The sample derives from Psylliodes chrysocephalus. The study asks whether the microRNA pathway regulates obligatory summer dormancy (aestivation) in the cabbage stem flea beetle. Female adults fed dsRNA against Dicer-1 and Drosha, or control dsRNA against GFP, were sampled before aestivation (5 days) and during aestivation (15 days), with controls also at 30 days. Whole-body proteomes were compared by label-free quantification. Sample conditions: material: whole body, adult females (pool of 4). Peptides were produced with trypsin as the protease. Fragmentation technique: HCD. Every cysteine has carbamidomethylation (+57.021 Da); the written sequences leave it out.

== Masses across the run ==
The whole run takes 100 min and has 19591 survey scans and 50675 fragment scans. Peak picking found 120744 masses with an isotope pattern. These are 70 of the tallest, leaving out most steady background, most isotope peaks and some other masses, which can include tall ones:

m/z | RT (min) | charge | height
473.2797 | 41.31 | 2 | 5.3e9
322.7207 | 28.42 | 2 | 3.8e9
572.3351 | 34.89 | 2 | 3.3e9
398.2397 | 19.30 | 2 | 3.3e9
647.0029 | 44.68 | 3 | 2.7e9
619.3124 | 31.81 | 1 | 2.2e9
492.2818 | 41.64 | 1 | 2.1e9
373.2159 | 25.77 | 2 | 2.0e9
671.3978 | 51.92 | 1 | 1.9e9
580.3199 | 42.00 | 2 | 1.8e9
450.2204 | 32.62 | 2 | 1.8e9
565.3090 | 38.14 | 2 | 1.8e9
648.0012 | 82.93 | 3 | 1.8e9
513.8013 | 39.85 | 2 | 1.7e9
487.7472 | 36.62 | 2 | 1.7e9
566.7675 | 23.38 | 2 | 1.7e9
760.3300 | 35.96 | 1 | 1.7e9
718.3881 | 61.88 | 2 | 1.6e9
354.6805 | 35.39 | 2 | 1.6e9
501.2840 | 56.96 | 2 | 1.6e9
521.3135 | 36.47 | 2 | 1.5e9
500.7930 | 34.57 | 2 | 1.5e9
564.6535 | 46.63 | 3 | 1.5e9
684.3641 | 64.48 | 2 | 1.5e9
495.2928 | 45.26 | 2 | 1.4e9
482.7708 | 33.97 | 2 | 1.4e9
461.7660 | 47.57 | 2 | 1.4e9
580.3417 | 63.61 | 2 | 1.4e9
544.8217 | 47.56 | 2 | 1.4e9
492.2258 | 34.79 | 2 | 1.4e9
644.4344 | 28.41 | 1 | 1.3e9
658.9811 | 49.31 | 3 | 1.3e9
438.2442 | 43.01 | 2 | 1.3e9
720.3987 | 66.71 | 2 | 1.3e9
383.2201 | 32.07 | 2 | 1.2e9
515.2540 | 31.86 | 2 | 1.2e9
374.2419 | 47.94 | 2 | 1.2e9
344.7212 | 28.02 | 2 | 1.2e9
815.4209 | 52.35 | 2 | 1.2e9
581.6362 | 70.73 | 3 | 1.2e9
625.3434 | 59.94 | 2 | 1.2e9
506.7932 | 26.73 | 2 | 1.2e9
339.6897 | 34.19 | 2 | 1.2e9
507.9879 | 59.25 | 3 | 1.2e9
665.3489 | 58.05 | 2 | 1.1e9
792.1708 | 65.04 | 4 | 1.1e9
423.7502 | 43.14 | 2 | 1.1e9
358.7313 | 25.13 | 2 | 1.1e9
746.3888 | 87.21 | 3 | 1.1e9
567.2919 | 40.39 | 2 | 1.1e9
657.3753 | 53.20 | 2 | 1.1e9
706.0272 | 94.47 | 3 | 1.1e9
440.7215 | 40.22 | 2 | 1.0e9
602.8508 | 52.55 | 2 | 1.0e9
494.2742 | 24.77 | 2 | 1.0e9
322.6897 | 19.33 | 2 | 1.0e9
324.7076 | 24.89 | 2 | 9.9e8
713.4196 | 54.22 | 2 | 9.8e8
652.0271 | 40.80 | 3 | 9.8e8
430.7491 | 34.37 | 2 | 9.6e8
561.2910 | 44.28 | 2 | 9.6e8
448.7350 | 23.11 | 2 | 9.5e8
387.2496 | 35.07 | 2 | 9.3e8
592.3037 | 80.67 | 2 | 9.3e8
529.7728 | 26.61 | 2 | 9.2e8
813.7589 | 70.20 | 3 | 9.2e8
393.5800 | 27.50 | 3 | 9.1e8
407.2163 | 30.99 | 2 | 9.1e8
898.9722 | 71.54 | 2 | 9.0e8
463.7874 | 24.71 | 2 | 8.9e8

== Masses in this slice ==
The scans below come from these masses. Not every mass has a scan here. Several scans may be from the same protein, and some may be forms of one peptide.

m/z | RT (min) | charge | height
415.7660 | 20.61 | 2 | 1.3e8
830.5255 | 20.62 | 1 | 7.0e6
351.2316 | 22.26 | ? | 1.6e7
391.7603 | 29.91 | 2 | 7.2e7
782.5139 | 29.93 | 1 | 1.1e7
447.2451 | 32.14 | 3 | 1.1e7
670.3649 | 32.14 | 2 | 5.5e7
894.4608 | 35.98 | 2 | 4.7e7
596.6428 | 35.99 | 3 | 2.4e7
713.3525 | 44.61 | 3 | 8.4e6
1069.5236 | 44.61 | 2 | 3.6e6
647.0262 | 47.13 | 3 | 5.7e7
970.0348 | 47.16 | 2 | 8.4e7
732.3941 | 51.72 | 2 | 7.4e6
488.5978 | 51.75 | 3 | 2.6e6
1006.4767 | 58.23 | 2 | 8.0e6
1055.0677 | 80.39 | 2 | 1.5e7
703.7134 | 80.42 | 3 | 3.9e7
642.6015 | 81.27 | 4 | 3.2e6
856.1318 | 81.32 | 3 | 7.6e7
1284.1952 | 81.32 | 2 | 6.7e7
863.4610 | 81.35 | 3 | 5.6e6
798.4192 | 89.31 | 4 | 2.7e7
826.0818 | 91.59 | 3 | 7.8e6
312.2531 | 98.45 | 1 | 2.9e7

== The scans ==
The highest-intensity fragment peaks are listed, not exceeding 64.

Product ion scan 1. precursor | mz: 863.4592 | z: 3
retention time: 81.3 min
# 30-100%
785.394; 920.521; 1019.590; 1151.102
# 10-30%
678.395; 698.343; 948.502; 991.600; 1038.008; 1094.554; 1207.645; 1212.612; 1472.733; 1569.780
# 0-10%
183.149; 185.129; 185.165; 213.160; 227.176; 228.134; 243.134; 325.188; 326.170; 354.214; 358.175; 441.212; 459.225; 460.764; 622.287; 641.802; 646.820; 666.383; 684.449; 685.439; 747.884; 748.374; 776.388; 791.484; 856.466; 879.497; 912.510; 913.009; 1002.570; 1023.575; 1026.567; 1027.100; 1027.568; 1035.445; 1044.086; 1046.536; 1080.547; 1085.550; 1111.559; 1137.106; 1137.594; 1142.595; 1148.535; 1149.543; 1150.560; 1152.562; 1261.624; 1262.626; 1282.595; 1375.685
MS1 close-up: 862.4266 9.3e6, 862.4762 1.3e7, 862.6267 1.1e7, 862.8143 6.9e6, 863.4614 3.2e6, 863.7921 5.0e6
Putative peptide: KGPAPLNLEVPPYTYPEEGLLIVG + a sodium ion in place of a proton (+21.982 Da) (site open)
How sure: 90%
Runners-up: n/a
Protein: Cytochrome b-c1 complex subunit Rieske, mitochondrial (PSYICH_LOCUS13911, A0A9P0DAI0)
Fragment annotation: int IV-CO 185.165, int IV 213.160, int LL 227.176, int LN 228.134, int LE 243.134, int PLN 325.188, int EVP 326.170, b4 354.214, int PPY 358.175, int PPYT 459.225, b9^2 460.764, int PPYTY 622.287, int PLNLEV 666.383, b7 678.395, b8 791.484, b9 920.521, y9 948.502, a10 991.600, b10-NH3 1002.570, b10 1019.590, b19^2 1038.008, b20-H2O^2 1085.550, b20^2 1094.554, y10 1111.559, b21^2 1151.102, b22^2 1207.645, y11 1212.612, y12 1375.685, y13 1472.733, y14 1569.780

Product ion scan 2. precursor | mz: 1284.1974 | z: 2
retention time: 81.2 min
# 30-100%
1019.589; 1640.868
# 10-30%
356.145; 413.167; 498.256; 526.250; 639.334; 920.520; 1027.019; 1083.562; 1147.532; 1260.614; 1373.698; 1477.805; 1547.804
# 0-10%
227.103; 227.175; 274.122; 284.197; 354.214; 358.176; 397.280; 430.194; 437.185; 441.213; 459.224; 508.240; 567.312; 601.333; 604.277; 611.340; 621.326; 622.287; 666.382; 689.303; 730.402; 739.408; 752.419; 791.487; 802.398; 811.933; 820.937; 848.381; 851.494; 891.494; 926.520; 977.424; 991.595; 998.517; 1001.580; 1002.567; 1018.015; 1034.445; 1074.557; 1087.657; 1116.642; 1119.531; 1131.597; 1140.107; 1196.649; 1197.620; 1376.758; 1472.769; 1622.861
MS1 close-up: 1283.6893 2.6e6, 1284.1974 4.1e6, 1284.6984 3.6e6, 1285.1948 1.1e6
Putative peptide: KGPAPLNLEVPPYTYPEEGLLIVG as its M+1 isotope
How sure: 99%
Runners-up: n/a
Protein: Cytochrome b-c1 complex subunit Rieske, mitochondrial (PSYICH_LOCUS13911, A0A9P0DAI0)
Fragment annotation: int PE 227.103, int LL 227.175, int GLL 284.197, b4 354.214, int PEE 356.145, int PPY 358.176, int GLLI 397.280, int PEEG 413.167, int PPYT 459.224, int PEEGL 526.250, int PLNLE 567.312, int PPYTY 622.287, int PEEGLL 639.334, int PLNLEV 666.382, b14-H2O^2 730.402, b14^2 739.408, b15-H2O^2 811.933, b15^2 820.937, b9 920.520, y9 926.520, a10 991.595, b18^2 998.517, b10-H2O 1001.580, b10-NH3 1002.567, b19-H2O^2 1018.015, b10 1019.589, b19^2 1027.019, b20-H2O^2 1074.557, b20^2 1083.562, b11 1116.642, b21-NH3^2 1131.597, b21^2 1140.107, b22^2 1196.649, b13 1376.758, b14 1477.805, y14 1547.804, b15-H2O 1622.861, b15 1640.868

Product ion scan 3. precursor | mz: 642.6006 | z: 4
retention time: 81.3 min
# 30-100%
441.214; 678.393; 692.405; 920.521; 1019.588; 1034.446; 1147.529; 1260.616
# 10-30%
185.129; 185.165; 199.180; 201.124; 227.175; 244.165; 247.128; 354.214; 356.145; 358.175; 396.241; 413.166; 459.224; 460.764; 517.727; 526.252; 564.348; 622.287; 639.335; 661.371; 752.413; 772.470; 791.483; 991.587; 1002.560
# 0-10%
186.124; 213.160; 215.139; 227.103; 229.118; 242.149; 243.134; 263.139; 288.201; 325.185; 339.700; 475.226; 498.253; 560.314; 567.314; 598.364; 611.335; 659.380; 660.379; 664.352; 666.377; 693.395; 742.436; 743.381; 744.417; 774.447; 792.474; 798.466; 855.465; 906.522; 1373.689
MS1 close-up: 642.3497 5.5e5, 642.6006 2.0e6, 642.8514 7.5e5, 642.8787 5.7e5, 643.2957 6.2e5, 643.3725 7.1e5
Putative peptide: KGPAPLNLEVPPYTYPEEGLLIVG as its M+1 isotope
How sure: 90%
Runners-up: n/a
Protein: Cytochrome b-c1 complex subunit Rieske, mitochondrial (PSYICH_LOCUS13911, A0A9P0DAI0)
Fragment annotation: b2 186.124, int PLN 325.185, b7^2 339.700, b4 354.214, int PEE 356.145, int PPY 358.175, b8^2 396.241, int PEEG 413.166, int PPYT 459.224, b9^2 460.764, int PEEGL 526.252, b6 564.348, int PLNLE 567.314, int PPYTY 622.287, int PEEGLL 639.335, b7-H2O 660.379, b7-NH3 661.371, b7 678.393, b8-NH3 774.447, b8 791.483, b9 920.521, a10 991.587, b10-NH3 1002.560, b10 1019.588

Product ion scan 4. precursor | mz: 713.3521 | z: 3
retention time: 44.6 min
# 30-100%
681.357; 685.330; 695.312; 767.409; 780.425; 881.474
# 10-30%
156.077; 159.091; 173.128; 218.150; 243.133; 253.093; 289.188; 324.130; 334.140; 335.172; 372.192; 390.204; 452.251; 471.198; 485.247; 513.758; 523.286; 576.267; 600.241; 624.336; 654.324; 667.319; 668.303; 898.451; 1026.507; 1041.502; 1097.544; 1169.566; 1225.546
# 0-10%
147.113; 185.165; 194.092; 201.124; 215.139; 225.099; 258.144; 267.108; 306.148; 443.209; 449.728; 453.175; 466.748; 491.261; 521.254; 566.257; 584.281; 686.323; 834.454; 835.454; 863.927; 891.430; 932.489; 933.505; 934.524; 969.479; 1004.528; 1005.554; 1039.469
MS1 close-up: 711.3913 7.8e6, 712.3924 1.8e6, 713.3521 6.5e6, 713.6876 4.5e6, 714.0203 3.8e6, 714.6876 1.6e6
Putative peptide: KNFTYLMAGACTVGTAYAAK
How sure: 99%
Runners-up: n/a
Protein: Cytochrome b-c1 complex subunit Rieske, mitochondrial (PSYICH_LOCUS13911, A0A9P0DAI0)
Fragment annotation: y1 147.113, y2-NH3 201.124, y2 218.150, int TVG 258.144, y3 289.188, b7^2 449.728, y4 452.251, b8^2 485.247, b4 491.261, b9^2 513.758, y10^2 521.254, y5 523.286, y6 624.336, b5 654.324, y7 681.357, y14^2 686.323, b6 767.409, y8 780.425, y9 881.474, b7 898.451, b8 969.479, b9 1026.507, y10 1041.502, b10 1097.544, y12 1169.566

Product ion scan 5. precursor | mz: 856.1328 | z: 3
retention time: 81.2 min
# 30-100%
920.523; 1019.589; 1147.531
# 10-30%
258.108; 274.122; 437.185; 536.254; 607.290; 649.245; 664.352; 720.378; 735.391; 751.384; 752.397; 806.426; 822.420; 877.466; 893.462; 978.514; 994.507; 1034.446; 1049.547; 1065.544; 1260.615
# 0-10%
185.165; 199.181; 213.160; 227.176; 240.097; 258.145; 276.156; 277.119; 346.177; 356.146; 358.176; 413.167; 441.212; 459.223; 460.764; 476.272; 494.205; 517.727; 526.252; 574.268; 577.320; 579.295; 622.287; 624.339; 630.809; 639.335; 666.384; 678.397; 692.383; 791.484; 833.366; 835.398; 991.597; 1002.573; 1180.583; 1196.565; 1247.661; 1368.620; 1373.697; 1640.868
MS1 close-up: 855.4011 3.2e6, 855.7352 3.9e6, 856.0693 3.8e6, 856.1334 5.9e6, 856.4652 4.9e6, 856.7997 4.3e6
Relative to scan 1, the neutral mass is about 21.98 Da lighter. Recurring here: that scan's b7, b8, b9, b9^2 and b10.
Putative peptide: KGPAPLNLEVPPYTYPEEGLLIVG
How sure: 60%
Runners-up: n/a
Protein: Cytochrome b-c1 complex subunit Rieske, mitochondrial (PSYICH_LOCUS13911, A0A9P0DAI0), if the peptide is right
Fragment annotation: int PEE 356.146, int PPY 358.176, int PEEG 413.167, int PPYT 459.223, b9^2 460.764, int PEEGL 526.252, int PPYTY 622.287, int PEEGLL 639.335, int PLNLEV 666.384, b7 678.397, b8 791.484, b9 920.523, a10 991.597, b10-NH3 1002.573, b10 1019.589, b15 1640.868

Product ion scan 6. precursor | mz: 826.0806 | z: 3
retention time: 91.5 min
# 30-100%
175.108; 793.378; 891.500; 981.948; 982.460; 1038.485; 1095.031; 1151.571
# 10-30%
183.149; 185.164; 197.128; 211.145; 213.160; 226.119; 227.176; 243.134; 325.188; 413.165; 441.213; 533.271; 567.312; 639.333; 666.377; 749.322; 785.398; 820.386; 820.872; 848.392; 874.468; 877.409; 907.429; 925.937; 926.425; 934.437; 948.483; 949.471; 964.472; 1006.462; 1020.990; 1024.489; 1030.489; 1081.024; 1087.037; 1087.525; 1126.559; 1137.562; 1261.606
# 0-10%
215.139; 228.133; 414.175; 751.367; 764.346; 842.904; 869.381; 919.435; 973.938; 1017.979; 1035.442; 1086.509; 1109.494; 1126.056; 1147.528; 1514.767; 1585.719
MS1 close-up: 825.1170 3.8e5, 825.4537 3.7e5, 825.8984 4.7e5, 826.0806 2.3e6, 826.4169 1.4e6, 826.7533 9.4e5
Putative peptide: GPAPLNLEVPPYTYPEEGLLIVG with a calcium ion in place of two protons (+37.947 Da) (unlocalised)
How sure: 40%
Runners-up: n/a
Protein: Cytochrome b-c1 complex subunit Rieske, mitochondrial (PSYICH_LOCUS13911, A0A9P0DAI0), if the peptide is right
Fragment annotation: y2 175.108, b3 226.119, b6-NH3 533.271, b9-NH3 874.468, b9 891.500, y9 964.472, y14 1585.719

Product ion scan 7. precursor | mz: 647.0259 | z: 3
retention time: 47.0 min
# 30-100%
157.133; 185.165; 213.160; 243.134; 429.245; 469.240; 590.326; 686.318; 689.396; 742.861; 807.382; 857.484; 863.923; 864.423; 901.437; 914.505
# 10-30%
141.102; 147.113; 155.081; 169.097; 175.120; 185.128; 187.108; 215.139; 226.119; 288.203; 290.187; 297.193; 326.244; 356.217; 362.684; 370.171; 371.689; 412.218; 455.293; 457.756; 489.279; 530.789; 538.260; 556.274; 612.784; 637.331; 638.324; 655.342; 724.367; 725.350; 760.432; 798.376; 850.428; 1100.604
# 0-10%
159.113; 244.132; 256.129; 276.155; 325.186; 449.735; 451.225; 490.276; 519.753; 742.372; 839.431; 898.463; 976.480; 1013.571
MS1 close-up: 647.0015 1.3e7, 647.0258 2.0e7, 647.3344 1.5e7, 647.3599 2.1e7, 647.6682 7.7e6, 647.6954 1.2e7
Putative peptide: ALPTGNVSVSVGPAVTSQVR
How sure: 99%
Runners-up: n/a
Protein: Cytochrome b-c1 complex subunit Rieske, mitochondrial (PSYICH_LOCUS13911, A0A9P0DAI0)
Fragment annotation: a2 157.133, y1 175.120, b2 185.128, int GPA 226.119, int PTG 256.129, int VGPA 325.186, int PTGN 370.171, y8^2 429.245, y9^2 457.756, int PTGNV 469.240, y4 489.279, int PTGNVS 556.274, y5 590.326, y6 689.396, y7 760.432, y8 857.484, y9 914.505, y10 1013.571, y11 1100.604

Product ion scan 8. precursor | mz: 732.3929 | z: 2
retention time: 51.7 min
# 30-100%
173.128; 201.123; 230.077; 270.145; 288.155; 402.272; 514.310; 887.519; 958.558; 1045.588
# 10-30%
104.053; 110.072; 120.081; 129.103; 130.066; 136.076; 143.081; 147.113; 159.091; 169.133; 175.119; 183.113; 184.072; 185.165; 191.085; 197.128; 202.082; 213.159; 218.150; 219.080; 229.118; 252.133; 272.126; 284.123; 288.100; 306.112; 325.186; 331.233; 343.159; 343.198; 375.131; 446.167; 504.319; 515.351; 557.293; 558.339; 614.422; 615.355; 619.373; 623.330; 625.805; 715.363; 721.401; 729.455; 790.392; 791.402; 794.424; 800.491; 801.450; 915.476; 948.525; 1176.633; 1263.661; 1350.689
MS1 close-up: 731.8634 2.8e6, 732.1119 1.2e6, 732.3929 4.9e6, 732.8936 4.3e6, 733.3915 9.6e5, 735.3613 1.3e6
Putative peptide: ISSMSASADVLALAK
How sure: 99%
Runners-up: n/a
Protein: Cytochrome b-c1 complex subunit Rieske, mitochondrial (PSYICH_LOCUS13911, A0A9P0DAI0)
Fragment annotation: imm. M 104.053, y1-H2O 129.103, y1 147.113, a2 173.128, b2-H2O 183.113, int VL-CO 185.165, int SM-CO 191.085, b2 201.123, int VL 213.159, y2 218.150, int SM 219.080, b3-H2O 270.145, int SSM-H2O 288.100, b3 288.155, int SSM 306.112, y3 331.233, y4 402.272, y5 515.351, y6 614.422, y13-H2O^2 623.330, y7 729.455, y8 800.491, y9 887.519, y10 958.558, y11 1045.588, y12 1176.633, y13 1263.661, y14 1350.689

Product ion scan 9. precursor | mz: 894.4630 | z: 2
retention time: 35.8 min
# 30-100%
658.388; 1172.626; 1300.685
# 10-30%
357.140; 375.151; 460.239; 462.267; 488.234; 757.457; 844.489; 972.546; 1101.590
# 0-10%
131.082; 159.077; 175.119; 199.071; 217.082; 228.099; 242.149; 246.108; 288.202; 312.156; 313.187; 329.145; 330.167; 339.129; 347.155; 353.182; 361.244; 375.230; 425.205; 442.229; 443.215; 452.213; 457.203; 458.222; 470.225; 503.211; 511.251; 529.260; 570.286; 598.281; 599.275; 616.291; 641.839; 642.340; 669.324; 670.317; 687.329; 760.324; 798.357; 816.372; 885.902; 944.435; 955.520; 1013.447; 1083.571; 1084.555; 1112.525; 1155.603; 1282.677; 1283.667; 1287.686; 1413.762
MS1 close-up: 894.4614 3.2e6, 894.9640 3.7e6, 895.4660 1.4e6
Putative peptide: SASEIQAEQSVPVSSLR
How sure: 99%
Runners-up: n/a
Protein: Cytochrome b-c1 complex subunit Rieske, mitochondrial (PSYICH_LOCUS13911, A0A9P0DAI0)
Fragment annotation: a2 131.082, b2 159.077, y1 175.119, int SE-H2O 199.071, int SE 217.082, b3-H2O 228.099, int IQ 242.149, b3 246.108, y2 288.202, int SEI-H2O 312.156, int IQA 313.187, int QAE 329.145, int SEI 330.167, a4 347.155, b4-H2O 357.140, b4 375.151, y3 375.230, int EIQA 442.229, int QAEQ 457.203, int SEIQ 458.222, a5 460.239, y4 462.267, b5-H2O 470.225, b5 488.234, b6-H2O 598.281, b6 616.291, y12-H2O^2 641.839, y12-H2O^2 iso1 642.340, y6 658.388, b7-H2O 669.324, b7 687.329, y7 757.457, b8-H2O 798.357, b8 816.372, y8 844.489, b9 944.435, y9-NH3 955.520, y9 972.546, b10-H2O 1013.447, y10-H2O 1083.571, y10-NH3 1084.555, y10 1101.590, b11-H2O 1112.525, y11-NH3 1155.603, y11 1172.626, y12-H2O 1282.677, y12-NH3 1283.667, y12 1300.685, y13 1413.762

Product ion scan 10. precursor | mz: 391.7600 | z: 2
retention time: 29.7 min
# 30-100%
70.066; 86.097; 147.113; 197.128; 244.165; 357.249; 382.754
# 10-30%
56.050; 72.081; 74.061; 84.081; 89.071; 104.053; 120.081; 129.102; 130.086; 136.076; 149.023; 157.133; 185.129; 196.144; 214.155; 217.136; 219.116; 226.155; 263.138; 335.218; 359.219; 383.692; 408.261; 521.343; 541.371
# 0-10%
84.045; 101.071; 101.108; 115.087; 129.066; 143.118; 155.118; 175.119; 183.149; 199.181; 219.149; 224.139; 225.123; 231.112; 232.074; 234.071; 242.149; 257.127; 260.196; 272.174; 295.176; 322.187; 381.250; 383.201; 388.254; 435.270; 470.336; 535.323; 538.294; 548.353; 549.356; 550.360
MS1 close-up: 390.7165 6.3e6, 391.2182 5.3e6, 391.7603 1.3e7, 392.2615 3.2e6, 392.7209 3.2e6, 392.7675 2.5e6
Putative peptide: QIAILPK
How sure: 98%
Runners-up: n/a
Protein: Cytochrome b-c1 complex subunit Rieske, mitochondrial (PSYICH_LOCUS13911, A0A9P0DAI0)
Fragment annotation: imm. P 70.066, imm. Q-NH3 84.045, imm. K-NH3 84.081, imm. L/I 86.097, a1 101.071, imm. K 101.108, y1-H2O 129.102, y1-NH3 130.086, y1 147.113, int IA-CO 157.133, int IA 185.129, a2 214.155, b2-H2O 224.139, b2-NH3 225.123, y2-H2O 226.155, b2 242.149, y2 244.165, b3-H2O 295.176, y3 357.249, p-H2O^2 382.754, b4-H2O 408.261, y4 470.336, b5-H2O 521.343, y5 541.371

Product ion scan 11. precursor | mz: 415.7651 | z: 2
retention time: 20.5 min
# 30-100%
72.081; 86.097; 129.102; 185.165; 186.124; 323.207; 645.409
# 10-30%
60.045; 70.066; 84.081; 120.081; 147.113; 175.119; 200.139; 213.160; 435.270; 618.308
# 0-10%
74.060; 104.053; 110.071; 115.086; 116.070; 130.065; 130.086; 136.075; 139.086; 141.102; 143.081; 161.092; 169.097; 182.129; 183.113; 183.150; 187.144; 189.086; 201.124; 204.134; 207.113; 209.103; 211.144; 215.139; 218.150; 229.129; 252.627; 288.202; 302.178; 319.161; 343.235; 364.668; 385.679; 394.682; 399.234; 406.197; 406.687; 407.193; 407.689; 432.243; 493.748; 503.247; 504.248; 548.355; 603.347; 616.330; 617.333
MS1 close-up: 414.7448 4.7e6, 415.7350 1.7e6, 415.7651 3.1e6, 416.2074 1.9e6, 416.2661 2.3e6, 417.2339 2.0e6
Putative peptide: GKPLFIR
How sure: 95%
Runners-up: n/a
Protein: Cytochrome b-c1 complex subunit Rieske, mitochondrial (PSYICH_LOCUS13911, A0A9P0DAI0)
Fragment annotation: imm. P 70.066, imm. K-NH3 84.081, imm. L/I 86.097, imm. F 120.081, b2-NH3 169.097, y1 175.119, b2 186.124, y2 288.202, y5^2 323.207, y3 435.270, y4 548.355, y5 645.409

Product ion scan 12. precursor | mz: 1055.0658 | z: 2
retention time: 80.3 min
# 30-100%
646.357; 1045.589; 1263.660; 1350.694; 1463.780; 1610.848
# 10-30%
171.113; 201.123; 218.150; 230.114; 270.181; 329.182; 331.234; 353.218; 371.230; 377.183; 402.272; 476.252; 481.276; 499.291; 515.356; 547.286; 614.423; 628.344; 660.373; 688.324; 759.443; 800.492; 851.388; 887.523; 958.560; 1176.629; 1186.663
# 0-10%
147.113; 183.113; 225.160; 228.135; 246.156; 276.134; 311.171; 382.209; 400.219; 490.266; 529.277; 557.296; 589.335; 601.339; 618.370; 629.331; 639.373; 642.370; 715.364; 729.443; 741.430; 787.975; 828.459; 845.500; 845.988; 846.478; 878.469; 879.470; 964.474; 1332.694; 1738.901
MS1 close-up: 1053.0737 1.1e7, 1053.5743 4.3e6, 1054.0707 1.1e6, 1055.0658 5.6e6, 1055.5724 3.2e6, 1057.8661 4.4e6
Compared with scan 8, this peptide measures about 645.35 Da heavier. The peaks in common include scan 8's y6, y8, y9, y10, y11, y12, y13 and y14. Moved by the same mass: scan 8's b2 to 846.478 (b8 here).
Putative peptide: AVVTQFISSMSASADVLALAK
How sure: 99%
Runners-up: n/a
Protein: Cytochrome b-c1 complex subunit Rieske, mitochondrial (PSYICH_LOCUS13911, A0A9P0DAI0)
Fragment annotation: y1 147.113, b2 171.113, y2-NH3 201.123, y2 218.150, int TQ 230.114, b3 270.181, int QF 276.134, int VTQ-H2O 311.171, int VTQ 329.182, y3 331.234, b4-H2O 353.218, b4 371.230, int TQF 377.183, y4 402.272, int VTQF 476.252, b5-H2O 481.276, int TQFI 490.266, b5 499.291, y5 515.356, y6 614.423, b6-H2O 628.344, b6-NH3 629.331, b6 646.357, b7-H2O 741.430, b7 759.443, y8 800.492, b8-H2O 828.459, b8 846.478, y9 887.523, y10 958.560, y11 1045.589, y12 1176.629, y13 1263.660, y14-H2O 1332.694, y14 1350.694, y15 1463.780, y16 1610.848, y17 1738.901

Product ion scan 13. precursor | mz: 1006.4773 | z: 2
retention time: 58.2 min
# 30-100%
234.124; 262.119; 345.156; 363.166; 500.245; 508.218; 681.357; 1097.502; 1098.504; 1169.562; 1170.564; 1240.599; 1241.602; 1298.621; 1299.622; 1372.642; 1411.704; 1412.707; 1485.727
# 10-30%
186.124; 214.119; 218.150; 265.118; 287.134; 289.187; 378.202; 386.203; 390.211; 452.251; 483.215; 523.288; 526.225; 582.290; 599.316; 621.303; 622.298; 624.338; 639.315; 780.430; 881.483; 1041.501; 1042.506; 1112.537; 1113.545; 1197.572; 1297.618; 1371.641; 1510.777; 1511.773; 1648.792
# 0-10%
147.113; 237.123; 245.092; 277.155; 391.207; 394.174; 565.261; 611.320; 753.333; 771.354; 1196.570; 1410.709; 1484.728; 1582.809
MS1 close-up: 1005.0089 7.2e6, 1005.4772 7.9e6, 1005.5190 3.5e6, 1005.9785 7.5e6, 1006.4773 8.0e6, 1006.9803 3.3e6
Putative peptide: NFTYLMAGACTVGTAYAAK as its M+2 isotope
How sure: 99%
Runners-up: n/a
Protein: Cytochrome b-c1 complex subunit Rieske, mitochondrial (PSYICH_LOCUS13911, A0A9P0DAI0)
Fragment annotation: y1 147.113, y2 218.150, a2 234.124, int TY-CO 237.123, b2-NH3 245.092, b2 262.119, int TY 265.118, int YL 277.155, y3 289.187, b3-H2O 345.156, b3 363.166, int TYL 378.202, y4 452.251, b4-H2O 508.218, y5 523.288, b4 526.225, a5 611.320, b5-H2O 621.303, y6 624.338, b5 639.315, y7 681.357, b6-NH3 753.333, y8 780.430, y10 1041.501, y10 iso1 1042.506, y11 1112.537, y11 iso1 1113.545, y12 1169.562, y12 iso1 1170.564, y13 1240.599, y13 iso1 1241.602, y14 1371.641, y14 iso1 1372.642, y15 1484.728, y15 iso1 1485.727

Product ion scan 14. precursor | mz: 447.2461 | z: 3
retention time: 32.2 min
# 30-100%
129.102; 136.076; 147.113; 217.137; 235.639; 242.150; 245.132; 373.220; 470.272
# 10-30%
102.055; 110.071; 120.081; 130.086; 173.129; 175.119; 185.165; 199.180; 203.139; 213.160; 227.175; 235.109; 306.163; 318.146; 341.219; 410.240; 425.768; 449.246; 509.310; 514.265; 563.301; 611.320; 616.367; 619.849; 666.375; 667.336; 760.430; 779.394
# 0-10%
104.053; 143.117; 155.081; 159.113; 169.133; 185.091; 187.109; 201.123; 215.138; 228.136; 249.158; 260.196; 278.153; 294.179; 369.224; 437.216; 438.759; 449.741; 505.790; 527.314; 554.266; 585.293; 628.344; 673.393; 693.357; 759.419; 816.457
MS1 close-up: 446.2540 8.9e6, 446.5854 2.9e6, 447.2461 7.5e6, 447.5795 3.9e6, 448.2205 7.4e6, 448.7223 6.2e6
Putative peptide: MLKPASVPGYFK as its M+2 isotope
How sure: 90%
Runners-up: n/a
Protein: Cytochrome b-c1 complex subunit Rieske, mitochondrial (PSYICH_LOCUS13911, A0A9P0DAI0)
Fragment annotation: imm. M 104.053, imm. F 120.081, y1-H2O 129.102, y1-NH3 130.086, imm. Y 136.076, y1 147.113, int PG 155.081, int SV-CO 159.113, int SV 187.109, a2 217.137, b4^2 235.639, b2 245.132, y2 294.179, y5^2 306.163, int PGY 318.146, b3 373.220, b4 470.272, y4 514.265, y5 611.320, b6 628.344, y6-NH3 693.357, y7-H2O 779.394

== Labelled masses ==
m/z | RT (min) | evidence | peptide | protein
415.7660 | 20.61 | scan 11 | GKPLFIR | Cytochrome b-c1 complex subunit Rieske, mitochondrial (A0A9P0DAI0)
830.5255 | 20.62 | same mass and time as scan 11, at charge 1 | GKPLFIR | Cytochrome b-c1 complex subunit Rieske, mitochondrial (A0A9P0DAI0)
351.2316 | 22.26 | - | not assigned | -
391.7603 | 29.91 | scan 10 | QIAILPK | Cytochrome b-c1 complex subunit Rieske, mitochondrial (A0A9P0DAI0)
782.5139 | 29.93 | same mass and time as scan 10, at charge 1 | QIAILPK | Cytochrome b-c1 complex subunit Rieske, mitochondrial (A0A9P0DAI0)
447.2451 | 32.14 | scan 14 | MLKPASVPGYFK as its M+2 isotope | Cytochrome b-c1 complex subunit Rieske, mitochondrial (A0A9P0DAI0)
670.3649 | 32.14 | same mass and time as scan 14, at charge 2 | MLKPASVPGYFK as its M+2 isotope | Cytochrome b-c1 complex subunit Rieske, mitochondrial (A0A9P0DAI0)
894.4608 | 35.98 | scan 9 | SASEIQAEQSVPVSSLR | Cytochrome b-c1 complex subunit Rieske, mitochondrial (A0A9P0DAI0)
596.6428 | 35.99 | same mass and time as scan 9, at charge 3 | SASEIQAEQSVPVSSLR | Cytochrome b-c1 complex subunit Rieske, mitochondrial (A0A9P0DAI0)
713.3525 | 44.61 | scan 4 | KNFTYLMAGACTVGTAYAAK | Cytochrome b-c1 complex subunit Rieske, mitochondrial (A0A9P0DAI0)
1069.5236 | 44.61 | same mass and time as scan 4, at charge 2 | KNFTYLMAGACTVGTAYAAK | Cytochrome b-c1 complex subunit Rieske, mitochondrial (A0A9P0DAI0)
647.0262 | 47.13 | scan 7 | ALPTGNVSVSVGPAVTSQVR | Cytochrome b-c1 complex subunit Rieske, mitochondrial (A0A9P0DAI0)
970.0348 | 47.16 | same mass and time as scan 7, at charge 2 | ALPTGNVSVSVGPAVTSQVR | Cytochrome b-c1 complex subunit Rieske, mitochondrial (A0A9P0DAI0)
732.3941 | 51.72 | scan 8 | ISSMSASADVLALAK | Cytochrome b-c1 complex subunit Rieske, mitochondrial (A0A9P0DAI0)
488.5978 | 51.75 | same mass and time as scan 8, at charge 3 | ISSMSASADVLALAK | Cytochrome b-c1 complex subunit Rieske, mitochondrial (A0A9P0DAI0)
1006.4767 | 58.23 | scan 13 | NFTYLMAGACTVGTAYAAK as its M+2 isotope | Cytochrome b-c1 complex subunit Rieske, mitochondrial (A0A9P0DAI0)
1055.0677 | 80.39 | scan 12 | AVVTQFISSMSASADVLALAK | Cytochrome b-c1 complex subunit Rieske, mitochondrial (A0A9P0DAI0)
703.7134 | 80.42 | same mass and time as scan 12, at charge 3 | AVVTQFISSMSASADVLALAK | Cytochrome b-c1 complex subunit Rieske, mitochondrial (A0A9P0DAI0)
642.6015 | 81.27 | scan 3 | KGPAPLNLEVPPYTYPEEGLLIVG as its M+1 isotope | Cytochrome b-c1 complex subunit Rieske, mitochondrial (A0A9P0DAI0)
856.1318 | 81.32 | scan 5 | KGPAPLNLEVPPYTYPEEGLLIVG (uncertain) | Cytochrome b-c1 complex subunit Rieske, mitochondrial (A0A9P0DAI0), if the peptide is right
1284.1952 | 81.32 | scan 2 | KGPAPLNLEVPPYTYPEEGLLIVG as its M+1 isotope | Cytochrome b-c1 complex subunit Rieske, mitochondrial (A0A9P0DAI0)
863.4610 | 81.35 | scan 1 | KGPAPLNLEVPPYTYPEEGLLIVG and a sodium ion in place of a proton (+21.982 Da), position not fixed by the fragments | Cytochrome b-c1 complex subunit Rieske, mitochondrial (A0A9P0DAI0)
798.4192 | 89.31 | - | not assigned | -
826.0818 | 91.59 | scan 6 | GPAPLNLEVPPYTYPEEGLLIVG, carrying a calcium ion in place of two protons (+37.947 Da) at an undetermined site (only a guess) | Cytochrome b-c1 complex subunit Rieske, mitochondrial (A0A9P0DAI0), if the peptide is right
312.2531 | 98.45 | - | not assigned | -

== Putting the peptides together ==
- Scans 1, 2, 3, 4, 7, 8, 9, 10, 11, 12, 13 and 14: 10 peptides of Cytochrome b-c1 complex subunit Rieske, mitochondrial (PSYICH_LOCUS13911, A0A9P0DAI0). These scans cover residues 1-12, 27-33, 52-71, 105-145, 165-171, 174-190 and 245-268 of its 268 residues. Scans 5 and 6 may belong here too.